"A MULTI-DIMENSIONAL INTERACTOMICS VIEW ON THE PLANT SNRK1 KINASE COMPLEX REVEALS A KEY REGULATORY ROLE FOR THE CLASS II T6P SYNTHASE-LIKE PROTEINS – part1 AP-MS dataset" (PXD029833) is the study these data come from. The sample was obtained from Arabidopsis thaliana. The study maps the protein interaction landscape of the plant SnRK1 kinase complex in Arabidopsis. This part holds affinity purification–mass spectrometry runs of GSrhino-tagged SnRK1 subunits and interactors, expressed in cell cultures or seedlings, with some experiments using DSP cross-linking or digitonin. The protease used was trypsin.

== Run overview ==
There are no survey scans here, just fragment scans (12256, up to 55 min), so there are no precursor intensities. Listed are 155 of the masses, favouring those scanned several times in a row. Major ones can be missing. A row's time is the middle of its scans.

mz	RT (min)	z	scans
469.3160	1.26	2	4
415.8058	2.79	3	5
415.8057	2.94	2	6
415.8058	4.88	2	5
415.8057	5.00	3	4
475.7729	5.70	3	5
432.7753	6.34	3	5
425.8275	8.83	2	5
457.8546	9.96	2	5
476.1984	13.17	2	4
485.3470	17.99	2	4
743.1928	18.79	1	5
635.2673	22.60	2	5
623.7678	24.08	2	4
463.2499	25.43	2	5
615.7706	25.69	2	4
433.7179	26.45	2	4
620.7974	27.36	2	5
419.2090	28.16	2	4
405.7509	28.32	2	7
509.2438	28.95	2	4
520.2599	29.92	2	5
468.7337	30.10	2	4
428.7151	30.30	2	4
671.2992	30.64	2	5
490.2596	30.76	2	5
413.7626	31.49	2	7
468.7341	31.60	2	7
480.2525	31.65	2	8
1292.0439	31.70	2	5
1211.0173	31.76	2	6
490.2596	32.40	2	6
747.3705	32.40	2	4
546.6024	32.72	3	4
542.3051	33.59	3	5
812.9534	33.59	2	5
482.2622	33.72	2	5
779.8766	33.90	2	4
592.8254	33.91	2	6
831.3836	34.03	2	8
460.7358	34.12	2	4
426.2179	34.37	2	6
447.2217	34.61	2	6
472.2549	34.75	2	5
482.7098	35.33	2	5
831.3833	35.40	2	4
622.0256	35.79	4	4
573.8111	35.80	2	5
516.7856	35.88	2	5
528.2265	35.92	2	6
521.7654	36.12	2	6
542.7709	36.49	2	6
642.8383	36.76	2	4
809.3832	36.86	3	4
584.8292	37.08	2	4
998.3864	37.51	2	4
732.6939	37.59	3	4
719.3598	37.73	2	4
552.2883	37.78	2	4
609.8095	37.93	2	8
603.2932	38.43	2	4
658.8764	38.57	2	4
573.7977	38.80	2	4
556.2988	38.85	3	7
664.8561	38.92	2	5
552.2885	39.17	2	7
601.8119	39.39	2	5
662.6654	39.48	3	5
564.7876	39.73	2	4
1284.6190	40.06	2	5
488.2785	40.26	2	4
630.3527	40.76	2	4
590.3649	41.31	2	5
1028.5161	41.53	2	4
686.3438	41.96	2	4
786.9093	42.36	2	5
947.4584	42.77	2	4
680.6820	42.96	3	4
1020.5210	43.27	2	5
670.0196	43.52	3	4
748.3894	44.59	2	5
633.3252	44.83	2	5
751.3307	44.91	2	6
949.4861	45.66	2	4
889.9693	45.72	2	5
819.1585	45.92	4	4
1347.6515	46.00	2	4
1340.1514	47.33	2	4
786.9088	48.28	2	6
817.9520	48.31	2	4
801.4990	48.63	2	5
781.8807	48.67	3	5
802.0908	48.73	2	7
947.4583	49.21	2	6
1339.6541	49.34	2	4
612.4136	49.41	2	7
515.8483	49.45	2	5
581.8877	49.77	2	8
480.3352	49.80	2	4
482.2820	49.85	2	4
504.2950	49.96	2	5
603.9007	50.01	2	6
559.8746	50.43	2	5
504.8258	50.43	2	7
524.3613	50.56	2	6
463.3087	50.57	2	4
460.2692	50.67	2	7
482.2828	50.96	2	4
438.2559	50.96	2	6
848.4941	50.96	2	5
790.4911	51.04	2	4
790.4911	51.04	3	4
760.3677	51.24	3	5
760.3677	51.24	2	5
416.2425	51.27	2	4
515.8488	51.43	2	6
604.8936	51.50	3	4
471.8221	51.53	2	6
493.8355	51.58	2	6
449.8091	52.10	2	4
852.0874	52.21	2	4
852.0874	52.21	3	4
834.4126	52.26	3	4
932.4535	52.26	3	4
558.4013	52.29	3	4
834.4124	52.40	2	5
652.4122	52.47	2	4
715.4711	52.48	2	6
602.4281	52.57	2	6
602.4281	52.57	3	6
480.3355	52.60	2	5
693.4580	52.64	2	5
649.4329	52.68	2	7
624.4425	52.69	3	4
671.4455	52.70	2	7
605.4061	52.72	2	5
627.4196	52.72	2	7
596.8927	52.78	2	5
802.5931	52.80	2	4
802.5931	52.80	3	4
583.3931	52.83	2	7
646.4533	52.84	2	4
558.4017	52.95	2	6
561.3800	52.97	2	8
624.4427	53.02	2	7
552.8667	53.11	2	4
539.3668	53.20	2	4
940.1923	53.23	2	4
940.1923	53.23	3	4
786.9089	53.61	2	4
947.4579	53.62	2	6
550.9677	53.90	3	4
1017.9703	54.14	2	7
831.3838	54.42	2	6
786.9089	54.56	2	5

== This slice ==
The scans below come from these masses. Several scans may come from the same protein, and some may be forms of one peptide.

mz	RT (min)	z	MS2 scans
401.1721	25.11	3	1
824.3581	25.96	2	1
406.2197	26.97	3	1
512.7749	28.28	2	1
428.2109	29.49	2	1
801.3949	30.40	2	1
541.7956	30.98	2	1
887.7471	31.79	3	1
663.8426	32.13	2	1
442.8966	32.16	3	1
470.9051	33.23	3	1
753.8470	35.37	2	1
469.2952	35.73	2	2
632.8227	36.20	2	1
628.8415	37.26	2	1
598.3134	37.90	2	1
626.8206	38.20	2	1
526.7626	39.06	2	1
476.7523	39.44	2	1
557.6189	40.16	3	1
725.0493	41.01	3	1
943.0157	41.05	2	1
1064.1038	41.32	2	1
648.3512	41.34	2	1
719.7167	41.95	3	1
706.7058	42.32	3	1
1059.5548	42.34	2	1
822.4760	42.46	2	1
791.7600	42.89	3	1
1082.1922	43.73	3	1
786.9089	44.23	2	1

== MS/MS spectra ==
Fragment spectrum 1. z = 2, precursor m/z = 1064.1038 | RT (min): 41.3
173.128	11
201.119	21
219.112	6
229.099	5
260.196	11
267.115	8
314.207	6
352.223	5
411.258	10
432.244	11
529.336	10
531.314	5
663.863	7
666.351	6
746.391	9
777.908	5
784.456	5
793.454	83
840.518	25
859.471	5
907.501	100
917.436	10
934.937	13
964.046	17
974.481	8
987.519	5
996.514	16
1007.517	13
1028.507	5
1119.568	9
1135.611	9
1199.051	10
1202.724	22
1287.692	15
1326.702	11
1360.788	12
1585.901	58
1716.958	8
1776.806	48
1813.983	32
Marked peaks:
260.196 y2
432.244 y4
531.314 y5
840.518 y8
1202.724 y11
1360.788 y13
1585.901 y16
793.454 y16++
1716.958 y17
1813.983 y18
907.501 y18++
964.046 y19++
314.207 b3
411.258 b4
1287.692 b13
784.456 y16-H2O++
173.128 a2
229.099 PM internal
Peptide: SLLPMPGAASPHKPVLVGDLK [very strong, 99%]
From: Cleavage and polyadenylation specificity factor subunit 2 (CPSF100, Q9LKF9)

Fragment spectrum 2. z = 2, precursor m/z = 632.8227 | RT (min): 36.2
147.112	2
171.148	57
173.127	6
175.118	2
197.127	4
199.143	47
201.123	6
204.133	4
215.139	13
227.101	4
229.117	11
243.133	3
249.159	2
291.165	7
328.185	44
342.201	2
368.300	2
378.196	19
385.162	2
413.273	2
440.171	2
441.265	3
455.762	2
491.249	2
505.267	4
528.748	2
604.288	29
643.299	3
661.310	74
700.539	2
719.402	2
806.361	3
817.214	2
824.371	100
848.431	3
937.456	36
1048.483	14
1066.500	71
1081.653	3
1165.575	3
Marked peaks:
147.112 y1
204.133 y2
291.165 y3
378.196 y4
604.288 y6
661.310 y7
824.371 y8
937.456 y9
1066.500 y10
1165.575 y11
199.143 b2
328.185 b3
441.265 b4
643.299 y7-H2O
806.361 y8-H2O
1048.483 y10-H2O
171.148 a2
413.273 a4
201.123 VE-CO internal
215.139 EI-CO internal
227.101 PE internal
229.117 VE internal
243.133 EI internal
342.201 VEI internal
Peptide: VVEIYGPESSGK [very strong, 99%]
From: DNA repair protein recA homolog 1, chloroplastic (RECA, Q39199)

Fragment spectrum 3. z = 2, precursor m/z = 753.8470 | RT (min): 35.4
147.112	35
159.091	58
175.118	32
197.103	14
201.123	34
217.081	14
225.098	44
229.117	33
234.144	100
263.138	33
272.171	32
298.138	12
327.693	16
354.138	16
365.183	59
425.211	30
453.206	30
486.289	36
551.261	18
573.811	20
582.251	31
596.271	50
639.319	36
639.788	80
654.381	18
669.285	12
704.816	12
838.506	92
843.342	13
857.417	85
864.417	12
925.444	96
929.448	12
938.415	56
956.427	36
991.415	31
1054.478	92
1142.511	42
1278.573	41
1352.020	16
Marked peaks:
147.112 y1
234.144 y2
365.183 y3
551.261 y4
925.444 y8
1054.478 y9
596.271 y10++
1278.573 y11
639.788 y11++
229.117 b2
453.206 b4
582.251 b5
669.285 b6
843.342 b8
956.427 b9
1142.511 b10
298.138 b3-H2O
938.415 b9-H2O
201.123 a2
425.211 a4
197.103 SH-CO internal
217.081 ES internal
225.098 SH internal
354.138 ESH internal
159.091 imm(W)
Peptide: VESHESSSLWMSK [very strong, 99%]
From: Fcf2 pre-rRNA processing protein (At5g30495, F4KCY1)

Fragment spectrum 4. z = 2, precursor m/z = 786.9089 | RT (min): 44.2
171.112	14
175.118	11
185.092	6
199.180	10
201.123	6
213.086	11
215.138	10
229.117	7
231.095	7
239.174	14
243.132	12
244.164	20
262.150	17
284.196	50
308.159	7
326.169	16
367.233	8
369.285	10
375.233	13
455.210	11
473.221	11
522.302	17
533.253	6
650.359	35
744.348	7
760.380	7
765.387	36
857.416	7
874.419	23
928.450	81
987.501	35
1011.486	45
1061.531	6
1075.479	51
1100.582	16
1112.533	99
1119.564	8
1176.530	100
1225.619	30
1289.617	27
Marked peaks:
175.118 y1
262.150 y2
375.233 y3
522.302 y4
650.359 y5
765.387 y6
928.450 y7
1075.479 y8
1176.530 y9
1289.617 y10
171.112 b2
284.196 b3
1011.486 y8-CH4SO
1112.533 y9-CH4SO
1225.619 y10-CH4SO
201.123 LS internal
215.138 LT internal
Peptide: LGLLTM(+15.99)YDQFLSR [very strong, 99%]
From: Cleavage and polyadenylation specificity factor subunit 2 (CPSF100, Q9LKF9)

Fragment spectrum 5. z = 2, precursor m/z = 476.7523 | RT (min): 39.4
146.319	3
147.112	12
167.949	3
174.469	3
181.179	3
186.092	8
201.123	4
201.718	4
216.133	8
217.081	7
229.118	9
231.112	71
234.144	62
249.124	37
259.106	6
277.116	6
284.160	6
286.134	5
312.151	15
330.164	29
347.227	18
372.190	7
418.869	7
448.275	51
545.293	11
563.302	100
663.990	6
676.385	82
Marked peaks:
147.112 y1
234.144 y2
347.227 y3
448.275 y4
563.302 y5
676.385 y6
277.116 b2
216.133 y2-H2O
545.293 y5-H2O
259.106 b2-H2O
372.190 b3-H2O
249.124 a2
201.123 IS internal
217.081 DT internal
229.118 LD internal
330.164 LDT internal
Peptide: EFLDTISK [very strong, 99%]
From: Cleavage and polyadenylation specificity factor subunit 2 (CPSF100, Q9LKF9)

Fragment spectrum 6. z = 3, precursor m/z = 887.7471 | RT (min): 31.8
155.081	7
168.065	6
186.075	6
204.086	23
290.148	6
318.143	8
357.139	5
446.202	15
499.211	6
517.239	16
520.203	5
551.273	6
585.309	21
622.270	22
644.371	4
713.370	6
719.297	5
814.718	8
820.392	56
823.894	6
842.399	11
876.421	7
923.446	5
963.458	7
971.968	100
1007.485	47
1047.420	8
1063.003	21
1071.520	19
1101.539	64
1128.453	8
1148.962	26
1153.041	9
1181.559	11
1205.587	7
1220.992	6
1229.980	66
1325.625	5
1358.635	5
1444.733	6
Marked peaks:
585.309 y5
713.370 y6
876.421 y7
1101.539 y9
551.273 y9++
1444.733 y12
823.894 y14++
923.446 y16++
971.968 y17++
1007.485 y18++
1071.520 y19++
1153.041 y20++
1181.559 y21++
820.392 y22+++
357.139 b4
520.203 b5
719.297 b7
963.458 y17-NH3++
1063.003 y19-NH3++
155.081 PG internal
318.143 PGY internal
446.202 PGYQ internal
499.211 PAQSD internal
517.239 PQYQ internal
Peptide: DSPGYQAPAQSDQSKPQYQPQQGR [very strong, 99%]
From: DNA/RNA-binding protein Alba-like domain-containing protein (AXX17_At3g06940, A0A178V8F0)

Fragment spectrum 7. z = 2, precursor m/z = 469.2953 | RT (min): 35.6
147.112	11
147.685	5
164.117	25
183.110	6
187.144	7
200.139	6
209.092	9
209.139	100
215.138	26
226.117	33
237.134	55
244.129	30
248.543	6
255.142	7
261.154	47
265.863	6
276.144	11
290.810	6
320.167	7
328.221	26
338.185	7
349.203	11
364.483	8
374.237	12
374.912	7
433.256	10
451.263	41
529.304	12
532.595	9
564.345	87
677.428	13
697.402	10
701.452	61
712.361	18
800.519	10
Marked peaks:
147.112 y1
261.154 y2
374.237 y3
701.452 y6
800.519 y7
237.134 b2
338.185 b3
451.263 b4
564.345 b5
677.428 b6
244.129 y2-NH3
320.167 b3-H2O
433.256 b4-H2O
209.139 a2
187.144 TL-CO internal
215.138 TL internal
328.221 TLL internal
Peptide: HVTLLINK [very strong, 99%]
From: Cleavage and polyadenylation specificity factor subunit 2 (CPSF100, Q9LKF9)

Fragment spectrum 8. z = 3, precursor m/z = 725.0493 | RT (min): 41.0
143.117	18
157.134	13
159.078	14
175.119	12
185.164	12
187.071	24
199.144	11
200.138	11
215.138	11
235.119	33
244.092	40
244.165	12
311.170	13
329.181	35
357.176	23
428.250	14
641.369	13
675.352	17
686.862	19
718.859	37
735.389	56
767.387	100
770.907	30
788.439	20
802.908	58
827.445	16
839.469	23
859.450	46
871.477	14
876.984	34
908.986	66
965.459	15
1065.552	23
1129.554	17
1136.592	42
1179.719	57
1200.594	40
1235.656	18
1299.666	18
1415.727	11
Marked peaks:
175.119 y1
675.352 y6
788.439 y7
1129.554 y10
1200.594 y11
1299.666 y12
718.859 y13++
767.387 y14++
802.908 y15++
859.450 y16++
908.986 y17++
187.071 b2
244.092 b3
357.176 b4
871.477 y8-CH4SO
1065.552 y10-CH4SO
1136.592 y11-CH4SO
1235.656 y12-CH4SO
686.862 y13-CH4SO++
735.389 y14-CH4SO++
770.907 y15-CH4SO++
827.445 y16-CH4SO++
876.984 y17-CH4SO++
159.078 a2
329.181 a4
235.119 PH internal
Peptide: GEGIVIAPHVAGHM(+15.99)LGGSIWR [very strong, 99%]
From: Cleavage and polyadenylation specificity factor subunit 2 (CPSF100, Q9LKF9)

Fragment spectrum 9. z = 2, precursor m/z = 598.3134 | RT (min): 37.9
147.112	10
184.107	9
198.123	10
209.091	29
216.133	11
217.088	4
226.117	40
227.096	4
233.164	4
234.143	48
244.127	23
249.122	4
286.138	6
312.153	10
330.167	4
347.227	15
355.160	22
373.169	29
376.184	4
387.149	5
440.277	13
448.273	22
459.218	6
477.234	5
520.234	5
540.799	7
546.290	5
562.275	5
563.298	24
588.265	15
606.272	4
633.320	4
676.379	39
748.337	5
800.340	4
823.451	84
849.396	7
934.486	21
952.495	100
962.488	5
Relative to scan 5, the neutral mass is about 243.12 Da heavier. The peaks in common include that scan's y1, y2, y3, y4, y5 and y6. Moved by the same mass: that scan's b2 to 520.234 (b4 here).
Marked peaks:
147.112 y1
234.143 y2
347.227 y3
448.273 y4
563.298 y5
676.379 y6
823.451 y7
952.495 y8
540.799 y9++
244.127 b2
373.169 b3
520.234 b4
633.320 b5
748.337 b6
849.396 b7
962.488 b8
934.486 y8-H2O
226.117 b2-H2O
355.160 b3-H2O
216.133 a2
312.153 LDT-H2O internal
330.167 LDT internal
376.184 FLD internal
477.234 FLDT internal
Peptide: DKEFLDTISK [very strong, 99%]
From: Cleavage and polyadenylation specificity factor subunit 2 (CPSF100, Q9LKF9)

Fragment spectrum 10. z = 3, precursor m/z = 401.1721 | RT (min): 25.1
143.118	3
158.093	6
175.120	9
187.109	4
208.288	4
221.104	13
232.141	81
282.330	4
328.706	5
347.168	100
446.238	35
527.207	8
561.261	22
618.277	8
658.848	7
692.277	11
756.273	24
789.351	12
Marked peaks:
175.120 y1
232.141 y2
347.168 y3
446.238 y4
561.261 y5
618.277 y6
789.351 y8
527.207 b5
756.273 b8
158.093 y1-NH3
692.277 b8-CH4SO
Peptide: GAM(+15.99)HNGGDVDGR [very strong, 99%]
From: Cleavage and polyadenylation specificity factor subunit 2 (CPSF100, Q9LKF9)

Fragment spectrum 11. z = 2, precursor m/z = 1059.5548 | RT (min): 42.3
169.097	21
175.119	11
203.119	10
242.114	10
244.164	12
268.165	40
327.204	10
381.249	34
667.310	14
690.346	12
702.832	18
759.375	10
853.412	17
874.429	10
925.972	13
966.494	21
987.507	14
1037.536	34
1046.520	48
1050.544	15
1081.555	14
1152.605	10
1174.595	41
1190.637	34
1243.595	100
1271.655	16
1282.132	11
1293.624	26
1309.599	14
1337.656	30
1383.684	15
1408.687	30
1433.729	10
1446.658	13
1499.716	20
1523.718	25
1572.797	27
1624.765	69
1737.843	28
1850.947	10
Marked peaks:
175.119 y1
690.346 y6
853.412 y7
966.494 y8
1037.536 y9
1174.595 y10
1337.656 y11
1408.687 y12
1523.718 y13
1624.765 y14
1737.843 y15
1850.947 y16
925.972 y16++
169.097 b2
268.165 b3
381.249 b4
1081.555 b10
1152.605 b11
1050.544 precursor-H2O++
Peptide: PAVLITDAYHALYTNQTAR [very strong, 99%]
From: Cleavage and polyadenylation specificity factor subunit 2 (CPSF100, Q9LKF9)

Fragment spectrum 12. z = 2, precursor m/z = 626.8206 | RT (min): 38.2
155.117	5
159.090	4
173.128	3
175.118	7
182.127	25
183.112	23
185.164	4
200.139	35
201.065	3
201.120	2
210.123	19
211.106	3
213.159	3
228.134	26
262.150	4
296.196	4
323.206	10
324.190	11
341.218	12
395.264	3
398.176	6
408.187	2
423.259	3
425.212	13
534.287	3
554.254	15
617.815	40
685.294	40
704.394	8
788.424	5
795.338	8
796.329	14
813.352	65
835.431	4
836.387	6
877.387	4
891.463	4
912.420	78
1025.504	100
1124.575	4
Marked peaks:
175.118 y1
262.150 y2
425.212 y3
554.254 y4
685.294 y5
813.352 y6
912.420 y7
1025.504 y8
1124.575 y9
228.134 b2
341.218 b3
408.187 y3-NH3
795.338 y6-H2O
796.329 y6-NH3
398.176 y6-H2O++
210.123 b2-H2O
211.106 b2-NH3
323.206 b3-H2O
324.190 b3-NH3
423.259 b4-NH3
200.139 a2
617.815 precursor-H2O++
185.164 VI-CO internal
213.159 VI internal
Peptide: QVIVQMEYSR [very strong, 99%]
From: Ribonuclease TUDOR 1 (TSN1, Q8VZG7)

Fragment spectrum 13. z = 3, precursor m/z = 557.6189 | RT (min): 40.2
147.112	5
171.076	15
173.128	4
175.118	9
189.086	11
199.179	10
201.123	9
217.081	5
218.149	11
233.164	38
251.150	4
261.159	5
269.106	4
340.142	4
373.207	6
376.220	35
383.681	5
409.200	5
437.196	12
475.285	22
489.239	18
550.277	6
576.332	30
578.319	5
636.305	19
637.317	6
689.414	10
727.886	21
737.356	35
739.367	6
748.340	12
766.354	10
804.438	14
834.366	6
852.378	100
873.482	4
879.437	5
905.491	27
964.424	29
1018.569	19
Marked peaks:
147.112 y1
218.149 y2
376.220 y4
475.285 y5
576.332 y6
689.414 y7
804.438 y8
905.491 y9
1018.569 y10
578.319 y11++
727.886 y14++
217.081 b2
766.354 b7
383.681 b7++
201.123 y2-NH3
748.340 b7-H2O
964.424 b9-H2O
189.086 a2
251.150 HI internal
269.106 MH internal
340.142 AMH internal
437.196 PAMH internal
550.277 PAMHI internal
Peptide: ESPAMHITDLTVSAAK [very strong, 99%]
From: Ribonuclease TUDOR 1 (TSN1, Q8VZG7)

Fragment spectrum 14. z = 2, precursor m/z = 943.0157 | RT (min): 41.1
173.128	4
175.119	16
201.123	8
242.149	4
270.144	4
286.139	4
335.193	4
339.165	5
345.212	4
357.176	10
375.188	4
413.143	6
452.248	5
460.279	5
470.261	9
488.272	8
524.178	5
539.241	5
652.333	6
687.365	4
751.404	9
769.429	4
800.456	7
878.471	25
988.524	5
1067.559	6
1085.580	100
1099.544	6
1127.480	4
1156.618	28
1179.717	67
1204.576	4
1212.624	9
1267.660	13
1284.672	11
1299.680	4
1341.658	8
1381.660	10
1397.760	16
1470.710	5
Marked peaks:
335.193 y3
988.524 y9
1085.580 y10
1156.618 y11
1284.672 y12
1397.760 y13
201.123 b2
375.188 b4
488.272 b5
800.456 b8
1067.559 y10-H2O
1267.660 y12-NH3
270.144 b3-H2O
357.176 b4-H2O
470.261 b5-H2O
173.128 a2
460.279 a5
242.149 IQ internal
539.241 PPSEQ internal
Peptide: LSSSIIQAPPSEQLVTSK [strong, 90%]
From: WRKY transcription factor 23 (WRKY23, O22900)

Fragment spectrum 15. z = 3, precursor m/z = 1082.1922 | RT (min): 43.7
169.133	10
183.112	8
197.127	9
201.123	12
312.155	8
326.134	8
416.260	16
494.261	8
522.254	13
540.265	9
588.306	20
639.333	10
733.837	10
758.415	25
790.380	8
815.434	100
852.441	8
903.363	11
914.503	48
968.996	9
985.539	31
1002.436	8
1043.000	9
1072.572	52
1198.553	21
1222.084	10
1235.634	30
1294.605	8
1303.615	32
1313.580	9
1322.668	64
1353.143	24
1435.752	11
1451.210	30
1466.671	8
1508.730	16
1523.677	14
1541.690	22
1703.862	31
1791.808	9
Marked peaks:
416.260 y3
588.306 y5
758.415 y7
815.434 y8
914.503 y9
985.539 y10
1072.572 y11
1235.634 y12
1322.668 y13
1435.752 y14
1703.862 y17
852.441 y17++
1043.000 y20++
1222.084 y23++
1303.615 y24++
1353.143 y25++
1451.210 y27++
1508.730 y28++
540.265 b5
639.333 b6
1541.690 b13
1294.605 y24-H2O++
326.134 b3-H2O
522.254 b5-H2O
1523.677 b13-H2O
1791.808 b16-H2O
201.123 a2
169.133 PV-CO internal
197.127 PV internal
312.155 VDP internal
Peptide: EVDPVVYNMLHEDPGNISYSAVGGLGDQIR [very strong, 99%]
From: 26S proteasome regulatory subunit S10B homolog B (RPT4B, Q9MAK9) (or a close relative)

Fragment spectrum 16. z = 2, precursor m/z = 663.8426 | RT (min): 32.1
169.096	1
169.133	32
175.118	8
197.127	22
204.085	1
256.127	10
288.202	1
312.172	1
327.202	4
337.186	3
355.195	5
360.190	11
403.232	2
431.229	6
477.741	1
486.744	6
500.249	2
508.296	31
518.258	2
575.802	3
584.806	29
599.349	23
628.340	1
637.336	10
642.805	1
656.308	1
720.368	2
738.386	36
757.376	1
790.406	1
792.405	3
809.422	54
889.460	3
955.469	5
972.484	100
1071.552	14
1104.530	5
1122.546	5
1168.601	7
Marked peaks:
175.118 y1
508.296 y4
637.336 y5
738.386 y6
809.422 y7
972.484 y8
486.744 y8++
1071.552 y9
1168.601 y10
584.806 y10++
256.127 b3
355.195 b4
518.258 b5
720.368 y6-H2O
477.741 y8-H2O++
575.802 y10-H2O++
337.186 b4-H2O
500.249 b5-H2O
327.202 a4
169.096 AP internal
169.133 PV-CO internal
197.127 PV internal
360.190 PVY internal
431.229 APVY internal
Peptide: SAPVYATEPVHR [very strong, 99%]
From: Cleavage and polyadenylation specificity factor subunit 2 (CPSF100, Q9LKF9)

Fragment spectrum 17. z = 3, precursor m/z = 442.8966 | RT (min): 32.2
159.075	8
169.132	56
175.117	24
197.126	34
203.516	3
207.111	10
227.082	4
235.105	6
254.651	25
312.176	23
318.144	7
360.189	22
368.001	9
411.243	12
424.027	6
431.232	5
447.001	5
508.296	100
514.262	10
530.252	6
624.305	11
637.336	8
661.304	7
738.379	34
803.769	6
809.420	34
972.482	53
The same neutral mass as scan 16, in a different charge state and at about the same time. Recurring here: scan 16's y1, y4, y5, y6, y7 and y8.
Marked peaks:
175.117 y1
312.176 y2
411.243 y3
508.296 y4
254.651 y4++
637.336 y5
738.379 y6
809.420 y7
972.482 y8
159.075 b2
169.132 PV-CO internal
197.126 PV internal
207.111 YA-CO internal
235.105 YA internal
360.189 PVY internal
Peptide: SAPVYATEPVHR [very strong, 99%]
From: Cleavage and polyadenylation specificity factor subunit 2 (CPSF100, Q9LKF9)

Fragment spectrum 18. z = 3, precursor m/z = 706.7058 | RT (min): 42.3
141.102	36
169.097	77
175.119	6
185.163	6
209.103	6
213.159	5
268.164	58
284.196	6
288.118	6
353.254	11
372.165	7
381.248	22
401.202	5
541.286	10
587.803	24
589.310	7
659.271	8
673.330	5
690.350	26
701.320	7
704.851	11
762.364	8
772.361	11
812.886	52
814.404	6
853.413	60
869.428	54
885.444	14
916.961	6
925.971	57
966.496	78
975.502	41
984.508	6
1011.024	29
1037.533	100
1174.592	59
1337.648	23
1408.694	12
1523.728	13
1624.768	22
Same neutral mass as scan 11, in a different charge state and at about the same time. Recurring here: scan 11's y8, y9, y10, y11, y12, y13, y14 and y16++.
Marked peaks:
175.119 y1
589.310 y5
690.350 y6
853.413 y7
966.496 y8
1037.533 y9
1174.592 y10
587.803 y10++
1337.648 y11
1408.694 y12
704.851 y12++
1523.728 y13
762.364 y13++
1624.768 y14
812.886 y14++
869.428 y15++
925.971 y16++
975.502 y17++
1011.024 y18++
169.097 b2
268.164 b3
381.248 b4
541.286 b10++
673.330 y6-NH3
916.961 y16-H2O++
141.102 a2
353.254 a4
185.163 VL-CO internal
209.103 HA internal
213.159 VL internal
284.196 AVL internal
288.118 TDA internal
372.165 AYH internal
401.202 ITDA internal
Peptide: PAVLITDAYHALYTNQTAR [very strong, 99%]
From: Cleavage and polyadenylation specificity factor subunit 2 (CPSF100, Q9LKF9)

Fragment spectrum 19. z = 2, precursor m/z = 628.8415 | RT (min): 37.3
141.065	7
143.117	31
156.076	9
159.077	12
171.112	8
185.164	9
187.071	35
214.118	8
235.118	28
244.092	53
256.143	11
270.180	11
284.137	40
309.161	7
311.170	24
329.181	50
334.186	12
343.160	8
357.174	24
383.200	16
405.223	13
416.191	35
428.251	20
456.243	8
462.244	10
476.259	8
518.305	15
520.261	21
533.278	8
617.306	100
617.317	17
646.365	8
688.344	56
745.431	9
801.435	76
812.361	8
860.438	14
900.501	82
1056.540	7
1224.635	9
Relative to scan 8, this peptide measures about 916.46 Da lighter. The peaks in common include that scan's b2, b3 and b4. Shifted by that mass, divided by the ion's charge: that scan's y11 to 284.137 (y3 here), y12 to 383.200 (y4 here), y14++ to 309.161 (y6++ here).
Marked peaks:
156.076 y1
284.137 y3
383.200 y4
520.261 y5
617.317 y6
309.161 y6++
688.344 y7
801.435 y8
900.501 y9
187.071 b2
244.092 b3
357.174 b4
456.243 b5
159.077 a2
329.181 a4
428.251 a5
143.117 GI-CO internal
171.112 GI internal
235.118 PH internal
270.180 GIV internal
334.186 PHV internal
405.223 APHV internal
462.244 PHVAG internal
Peptide: GEGIVIAPHVAGH [very strong, 99%]
From: Cleavage and polyadenylation specificity factor subunit 2 (CPSF100, Q9LKF9)

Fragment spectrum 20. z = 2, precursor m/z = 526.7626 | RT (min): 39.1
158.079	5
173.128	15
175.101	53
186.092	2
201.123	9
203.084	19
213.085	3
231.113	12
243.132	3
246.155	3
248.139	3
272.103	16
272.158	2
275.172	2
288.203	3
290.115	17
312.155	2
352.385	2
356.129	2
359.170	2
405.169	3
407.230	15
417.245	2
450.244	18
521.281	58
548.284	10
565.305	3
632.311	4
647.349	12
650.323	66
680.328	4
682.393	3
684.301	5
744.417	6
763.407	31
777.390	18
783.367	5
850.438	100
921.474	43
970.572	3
Marked peaks:
246.155 y2
450.244 y4
521.281 y5
650.323 y6
763.407 y7
850.438 y8
921.474 y9
203.084 b2
290.115 b3
632.311 y6-H2O
272.103 b3-H2O
173.128 SL-CO internal
201.123 SL internal
243.132 LE internal
272.158 ASL internal
Peptide: MASLEAGFAR [very strong, 99%]
From: Cleavage and polyadenylation specificity factor subunit 2 (CPSF100, Q9LKF9)

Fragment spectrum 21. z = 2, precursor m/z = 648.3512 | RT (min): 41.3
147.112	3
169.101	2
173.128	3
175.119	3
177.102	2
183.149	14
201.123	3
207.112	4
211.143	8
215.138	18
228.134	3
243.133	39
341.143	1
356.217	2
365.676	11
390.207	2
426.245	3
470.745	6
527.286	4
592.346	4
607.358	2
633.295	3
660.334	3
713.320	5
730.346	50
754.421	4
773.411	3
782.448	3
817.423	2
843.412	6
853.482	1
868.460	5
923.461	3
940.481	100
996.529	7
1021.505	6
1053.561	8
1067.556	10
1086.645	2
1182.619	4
Marked peaks:
175.119 y1
390.207 y3
633.295 y5
730.346 y6
365.676 y6++
940.481 y8
470.745 y8++
1053.561 y9
527.286 y9++
243.133 b2
356.217 b3
713.320 y6-NH3
923.461 y8-NH3
215.138 a2
183.149 IP-CO internal
211.143 IP internal
341.143 PNE internal
Peptide: IEIPLPNEQSR [very strong, 99%]
From: 26S proteasome regulatory subunit S10B homolog B (RPT4B, Q9MAK9) (or a close relative)

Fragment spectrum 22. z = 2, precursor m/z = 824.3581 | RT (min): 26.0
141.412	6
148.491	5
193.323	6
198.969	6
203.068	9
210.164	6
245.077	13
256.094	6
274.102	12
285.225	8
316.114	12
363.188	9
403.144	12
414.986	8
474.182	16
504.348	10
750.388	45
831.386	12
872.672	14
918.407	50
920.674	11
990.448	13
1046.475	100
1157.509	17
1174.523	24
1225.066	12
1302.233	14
Marked peaks:
363.188 y3
831.386 y7
918.407 y8
1046.475 y10
1174.523 y11
274.102 b3
403.144 b4
474.182 b5
1157.509 y11-NH3
256.094 b3-H2O
245.077 DE internal
316.114 DEA internal
Peptide: ASDEAQGASETTHESK [strong, 90%]
From: tRNA pseudouridine(55) synthase (Q9LMV4)

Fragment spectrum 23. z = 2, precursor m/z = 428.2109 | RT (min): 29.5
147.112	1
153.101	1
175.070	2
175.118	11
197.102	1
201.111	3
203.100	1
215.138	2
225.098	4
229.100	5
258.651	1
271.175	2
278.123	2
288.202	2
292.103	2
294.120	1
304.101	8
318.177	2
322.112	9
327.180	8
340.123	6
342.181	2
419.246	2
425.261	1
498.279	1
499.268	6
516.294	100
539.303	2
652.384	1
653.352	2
Marked peaks:
175.118 y1
288.202 y2
419.246 y3
516.294 y4
258.651 y4++
653.352 y5
327.180 y5++
340.123 b3
271.175 y2-NH3
499.268 y4-NH3
322.112 b3-H2O
175.070 a2
197.102 SH-CO internal
225.098 SH internal
229.100 PM internal
342.181 PML internal
Peptide: DSHPMLR [very strong, 99%]
From: Serine-threonine kinase receptor-associated protein (At1g52730, Q9SSS7)

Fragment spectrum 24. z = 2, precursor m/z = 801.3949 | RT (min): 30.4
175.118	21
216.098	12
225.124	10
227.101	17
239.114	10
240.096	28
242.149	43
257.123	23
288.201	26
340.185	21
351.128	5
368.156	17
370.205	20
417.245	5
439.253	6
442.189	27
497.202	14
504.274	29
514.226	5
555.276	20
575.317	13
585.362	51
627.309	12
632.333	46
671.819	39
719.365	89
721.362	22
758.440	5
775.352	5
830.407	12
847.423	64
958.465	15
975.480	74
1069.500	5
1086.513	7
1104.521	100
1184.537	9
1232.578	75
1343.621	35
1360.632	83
Marked peaks:
175.118 y1
288.201 y2
417.245 y3
504.274 y4
575.317 y5
632.333 y6
719.365 y7
847.423 y8
975.480 y9
1104.521 y10
1232.578 y11
1360.632 y12
242.149 b2
370.205 b3
627.309 b5
1086.513 y10-H2O
1343.621 y12-NH3
671.819 y12-H2O++
225.124 b2-NH3
216.098 QS internal
257.123 QQ internal
514.226 QQQE internal
Peptide: LQQQEQQSGASELR [very strong, 99%]
From: BZIP domain-containing protein (At1g06070, A0A178WMD0)

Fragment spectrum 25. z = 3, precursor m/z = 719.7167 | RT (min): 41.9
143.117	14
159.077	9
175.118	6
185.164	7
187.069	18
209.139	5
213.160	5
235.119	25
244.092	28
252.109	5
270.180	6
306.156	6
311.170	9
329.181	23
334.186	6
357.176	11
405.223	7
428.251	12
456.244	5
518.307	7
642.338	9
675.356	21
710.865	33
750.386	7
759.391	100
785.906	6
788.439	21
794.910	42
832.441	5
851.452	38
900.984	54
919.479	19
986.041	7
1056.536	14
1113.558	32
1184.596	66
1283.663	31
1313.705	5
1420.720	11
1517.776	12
Relative to scan 8, this peptide measures about 16.00 Da lighter. Recurring here: that scan's b2, b3, b4, y1, y6 and y7. Shifted by that mass, divided by the ion's charge: that scan's y10 to 1113.558, y11 to 1184.596, y12 to 1283.663, y13++ to 710.865, y14++ to 759.391.
Marked peaks:
175.118 y1
675.356 y6
788.439 y7
919.479 y8
1056.536 y9
1113.558 y10
1184.596 y11
1283.663 y12
642.338 y12++
1420.720 y13
710.865 y13++
1517.776 y14
759.391 y14++
794.910 y15++
851.452 y16++
900.984 y17++
986.041 y19++
187.069 b2
244.092 b3
357.176 b4
456.244 b5
750.386 y14-H2O++
785.906 y15-H2O++
159.077 a2
329.181 a4
428.251 a5
185.164 IV-CO internal
213.160 IV internal
235.119 PH internal
270.180 GIV internal
306.156 APH internal
334.186 PHV internal
405.223 APHV internal
Peptide: GEGIVIAPHVAGHMLGGSIWR [very strong, 99%]
From: Cleavage and polyadenylation specificity factor subunit 2 (CPSF100, Q9LKF9)

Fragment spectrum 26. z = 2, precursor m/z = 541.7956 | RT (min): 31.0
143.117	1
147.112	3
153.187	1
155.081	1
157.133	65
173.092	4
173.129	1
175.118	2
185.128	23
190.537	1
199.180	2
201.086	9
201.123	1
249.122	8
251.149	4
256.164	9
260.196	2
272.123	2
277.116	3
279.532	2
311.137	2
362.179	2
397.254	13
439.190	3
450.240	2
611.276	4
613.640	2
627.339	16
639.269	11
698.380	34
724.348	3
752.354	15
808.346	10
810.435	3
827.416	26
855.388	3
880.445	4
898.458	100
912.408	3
Marked peaks:
147.112 y1
260.196 y2
397.254 y3
627.339 y5
698.380 y6
827.416 y7
898.458 y8
185.128 b2
256.164 b3
880.445 y8-H2O
157.133 a2
155.081 AT-H2O internal
173.092 AT internal
201.086 AE internal
251.149 HL internal
272.123 AEA internal
439.190 ATEH internal
Peptide: AIAEATEHLK [very strong, 99%]
From: Cleavage and polyadenylation specificity factor subunit 2 (CPSF100, Q9LKF9)

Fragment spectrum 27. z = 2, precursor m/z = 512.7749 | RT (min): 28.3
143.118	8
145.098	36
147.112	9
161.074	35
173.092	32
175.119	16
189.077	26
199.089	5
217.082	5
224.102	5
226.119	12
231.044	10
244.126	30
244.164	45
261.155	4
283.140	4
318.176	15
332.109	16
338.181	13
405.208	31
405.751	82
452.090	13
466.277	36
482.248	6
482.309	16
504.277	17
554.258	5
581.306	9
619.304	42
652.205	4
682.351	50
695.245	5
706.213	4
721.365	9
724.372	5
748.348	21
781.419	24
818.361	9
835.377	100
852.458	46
Marked peaks:
147.112 y1
466.277 y3
581.306 y4
682.351 y5
781.419 y6
852.458 y7
173.092 b2
244.126 b3
226.119 b3-H2O
145.098 a2
Peptide: TAAVTDYRK [strong, 95%]
From: 26S proteasome regulatory subunit S10B homolog B (RPT4B, Q9MAK9)

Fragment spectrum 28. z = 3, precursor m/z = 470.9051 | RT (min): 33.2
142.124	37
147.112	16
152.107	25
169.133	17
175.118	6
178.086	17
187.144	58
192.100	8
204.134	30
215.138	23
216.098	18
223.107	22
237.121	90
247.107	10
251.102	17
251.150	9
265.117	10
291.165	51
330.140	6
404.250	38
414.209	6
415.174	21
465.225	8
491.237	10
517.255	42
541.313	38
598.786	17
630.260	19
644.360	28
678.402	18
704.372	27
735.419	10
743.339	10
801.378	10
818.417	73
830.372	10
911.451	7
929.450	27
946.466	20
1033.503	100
Marked peaks:
147.112 y1
204.134 y2
291.165 y3
404.250 y4
541.313 y5
704.372 y6
818.417 y7
946.466 y8
1033.503 y9
517.255 y9++
598.786 y10++
215.138 b2
801.378 y7-NH3
929.450 y8-NH3
187.144 a2
216.098 SQ internal
223.107 YS-CO internal
237.121 TY-CO internal
247.107 TY-H2O internal
251.102 YS internal
251.150 HL internal
265.117 TY internal
330.140 SQN internal
415.174 NYH internal
Peptide: LTYSQNYHLSGK [very strong, 99%]
From: Cleavage and polyadenylation specificity factor subunit 2 (CPSF100, Q9LKF9)

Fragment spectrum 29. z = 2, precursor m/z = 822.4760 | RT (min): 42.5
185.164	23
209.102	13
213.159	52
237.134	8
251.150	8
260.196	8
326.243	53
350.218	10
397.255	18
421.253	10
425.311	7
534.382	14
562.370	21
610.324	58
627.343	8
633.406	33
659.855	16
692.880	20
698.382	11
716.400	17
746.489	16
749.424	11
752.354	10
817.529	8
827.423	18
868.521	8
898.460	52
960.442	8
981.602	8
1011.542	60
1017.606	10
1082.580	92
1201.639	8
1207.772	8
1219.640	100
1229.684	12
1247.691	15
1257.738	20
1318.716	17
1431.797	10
Relative to scan 26, this peptide measures about 561.36 Da heavier. The peaks in common include that scan's y2, y3, y5, y6, y7 and y8. Shifted by that mass: that scan's b2 to 746.489 (b7 here), b3 to 817.529 (b8 here).
Marked peaks:
260.196 y2
397.255 y3
627.343 y5
698.382 y6
827.423 y7
898.460 y8
1011.542 y9
1082.580 y10
1219.640 y11
610.324 y11++
1318.716 y12
659.855 y12++
1431.797 y13
716.400 y13++
213.159 b2
326.243 b3
425.311 b4
562.370 b5
633.406 b6
746.489 b7
817.529 b8
1017.606 b10
1247.691 b12
692.880 b13++
749.424 b14++
1201.639 y11-H2O
1229.684 b12-H2O
185.164 a2
209.102 HA internal
237.134 VH internal
251.150 HL internal
350.218 LVH internal
421.253 LVHA internal
Peptide: LVLVHAIAEATEHLK [very strong, 99%]
From: Cleavage and polyadenylation specificity factor subunit 2 (CPSF100, Q9LKF9)

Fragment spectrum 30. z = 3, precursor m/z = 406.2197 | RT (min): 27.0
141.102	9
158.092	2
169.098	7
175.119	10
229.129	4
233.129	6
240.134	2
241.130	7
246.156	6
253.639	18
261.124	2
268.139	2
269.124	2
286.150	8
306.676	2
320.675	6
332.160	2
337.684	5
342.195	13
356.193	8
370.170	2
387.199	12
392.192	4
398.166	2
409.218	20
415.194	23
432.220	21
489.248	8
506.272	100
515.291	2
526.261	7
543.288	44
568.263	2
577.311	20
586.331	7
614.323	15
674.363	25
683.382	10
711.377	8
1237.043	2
Marked peaks:
175.119 y1
246.156 y2
409.218 y3
506.272 y4
253.639 y4++
577.311 y5
674.363 y6
337.684 y6++
286.150 b2
415.194 b3
543.288 b4
320.675 b5++
711.377 b6
356.193 b6++
158.092 y1-NH3
229.129 y2-NH3
392.192 y3-NH3
489.248 y4-NH3
268.139 b2-H2O
269.124 b2-NH3
398.166 b3-NH3
526.261 b4-NH3
387.199 a3
515.291 a4
683.382 a6
141.102 PA-CO internal
169.098 PA internal
233.129 PY-CO internal
261.124 PY internal
332.160 APY internal
Peptide: REEKPAPYAR [very strong, 99%]
From: Ribonuclease TUDOR 1 (TSN1, Q8VZG7) (or a close relative)

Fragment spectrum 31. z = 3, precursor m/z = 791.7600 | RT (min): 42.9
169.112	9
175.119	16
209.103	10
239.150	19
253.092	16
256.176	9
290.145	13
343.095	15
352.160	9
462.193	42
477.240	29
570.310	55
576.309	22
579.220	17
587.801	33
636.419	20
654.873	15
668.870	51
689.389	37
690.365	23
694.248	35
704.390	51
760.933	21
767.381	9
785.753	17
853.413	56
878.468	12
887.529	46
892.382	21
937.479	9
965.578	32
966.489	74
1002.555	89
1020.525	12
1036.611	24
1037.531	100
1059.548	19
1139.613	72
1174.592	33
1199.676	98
Relative to scan 18, the neutral mass is about 255.16 Da heavier. The peaks in common include that scan's y1, y7, y8, y9, y10 and y10++. Moved by the same mass, divided by the ion's charge: scan 18's b4 to 636.419 (b6 here), b10++ to 668.870 (b12++ here).
Marked peaks:
175.119 y1
853.413 y7
966.489 y8
1037.531 y9
1174.592 y10
587.801 y10++
1059.548 y19++
256.176 b2
636.419 b6
965.578 b9
1036.611 b10
1199.676 b11
668.870 b12++
704.390 b13++
760.933 b14++
239.150 b2-NH3
785.753 precursor-H2O+++
209.103 HA internal
Peptide: VRPAVLITDAYHALYTNQTAR [very strong, 98%]
From: Cleavage and polyadenylation specificity factor subunit 2 (CPSF100, Q9LKF9)

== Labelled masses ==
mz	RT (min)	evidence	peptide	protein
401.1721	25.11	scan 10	GAM(+15.99)HNGGDVDGR	CPSF100
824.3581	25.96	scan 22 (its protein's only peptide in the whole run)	ASDEAQGASETTHESK	tRNA pseudouridine(55) synthase (Q9LMV4) (rests on one peptide)
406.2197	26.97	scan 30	REEKPAPYAR	TSN1 (or a close relative)
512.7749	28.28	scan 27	TAAVTDYRK	RPT4B
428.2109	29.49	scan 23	DSHPMLR	Serine-threonine kinase receptor-associated protein (Q9SSS7)
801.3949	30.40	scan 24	LQQQEQQSGASELR	BZIP domain-containing protein (A0A178WMD0)
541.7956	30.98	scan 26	AIAEATEHLK	CPSF100
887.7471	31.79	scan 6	DSPGYQAPAQSDQSKPQYQPQQGR	DNA/RNA-binding protein Alba-like domain-containing protein (A0A178V8F0)
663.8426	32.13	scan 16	SAPVYATEPVHR	CPSF100
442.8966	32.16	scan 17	SAPVYATEPVHR	CPSF100
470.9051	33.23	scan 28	LTYSQNYHLSGK	CPSF100
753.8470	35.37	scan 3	VESHESSSLWMSK	Fcf2 pre-rRNA processing protein (F4KCY1)
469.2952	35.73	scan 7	HVTLLINK	CPSF100
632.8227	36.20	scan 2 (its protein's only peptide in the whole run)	VVEIYGPESSGK	RECA (rests on one peptide)
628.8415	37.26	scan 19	GEGIVIAPHVAGH	CPSF100
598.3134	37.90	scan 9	DKEFLDTISK	CPSF100
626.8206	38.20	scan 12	QVIVQMEYSR	TSN1
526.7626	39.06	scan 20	MASLEAGFAR	CPSF100
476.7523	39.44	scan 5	EFLDTISK	CPSF100
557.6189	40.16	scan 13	ESPAMHITDLTVSAAK	TSN1
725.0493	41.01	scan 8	GEGIVIAPHVAGHM(+15.99)LGGSIWR	CPSF100
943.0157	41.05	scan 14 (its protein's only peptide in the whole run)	LSSSIIQAPPSEQLVTSK	WRKY23 (rests on one peptide)
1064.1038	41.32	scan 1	SLLPMPGAASPHKPVLVGDLK	CPSF100
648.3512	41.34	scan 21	IEIPLPNEQSR	RPT4B (or a close relative)
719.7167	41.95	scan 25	GEGIVIAPHVAGHMLGGSIWR	CPSF100
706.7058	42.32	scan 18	PAVLITDAYHALYTNQTAR	CPSF100
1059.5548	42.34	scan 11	PAVLITDAYHALYTNQTAR	CPSF100
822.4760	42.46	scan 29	LVLVHAIAEATEHLK	CPSF100
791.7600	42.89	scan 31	VRPAVLITDAYHALYTNQTAR	CPSF100
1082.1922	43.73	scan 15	EVDPVVYNMLHEDPGNISYSAVGGLGDQIR	RPT4B (or a close relative)
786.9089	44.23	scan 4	LGLLTM(+15.99)YDQFLSR	CPSF100

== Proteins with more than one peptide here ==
- Scans 1, 4, 5, 7, 8, 9, 10, 11, 16, 17, 18, 19, 20, 25, 26, 28, 29 and 31: 15 peptides of Cleavage and polyadenylation specificity factor subunit 2 (CPSF100, Q9LKF9). These scans cover residues 81-105, 129-161, 192-212, 216-225, 304-311, 328-337, 498-509, 565-579 and 646-666 of its 739 residues.
- Scans 12, 13 and 30: 3 peptides of Ribonuclease TUDOR 1 (TSN1, Q8VZG7). These scans cover residues 426-435, 449-458 and 559-574 of its 991 residues. 1 of the peptides could also come from a close relative.
- Scans 15, 21 and 27: 3 peptides of 26S proteasome regulatory subunit S10B homolog B (RPT4B, Q9MAK9). These scans cover residues 12-20, 120-149 and 305-315 of its 399 residues. 2 of the peptides could also come from a close relative.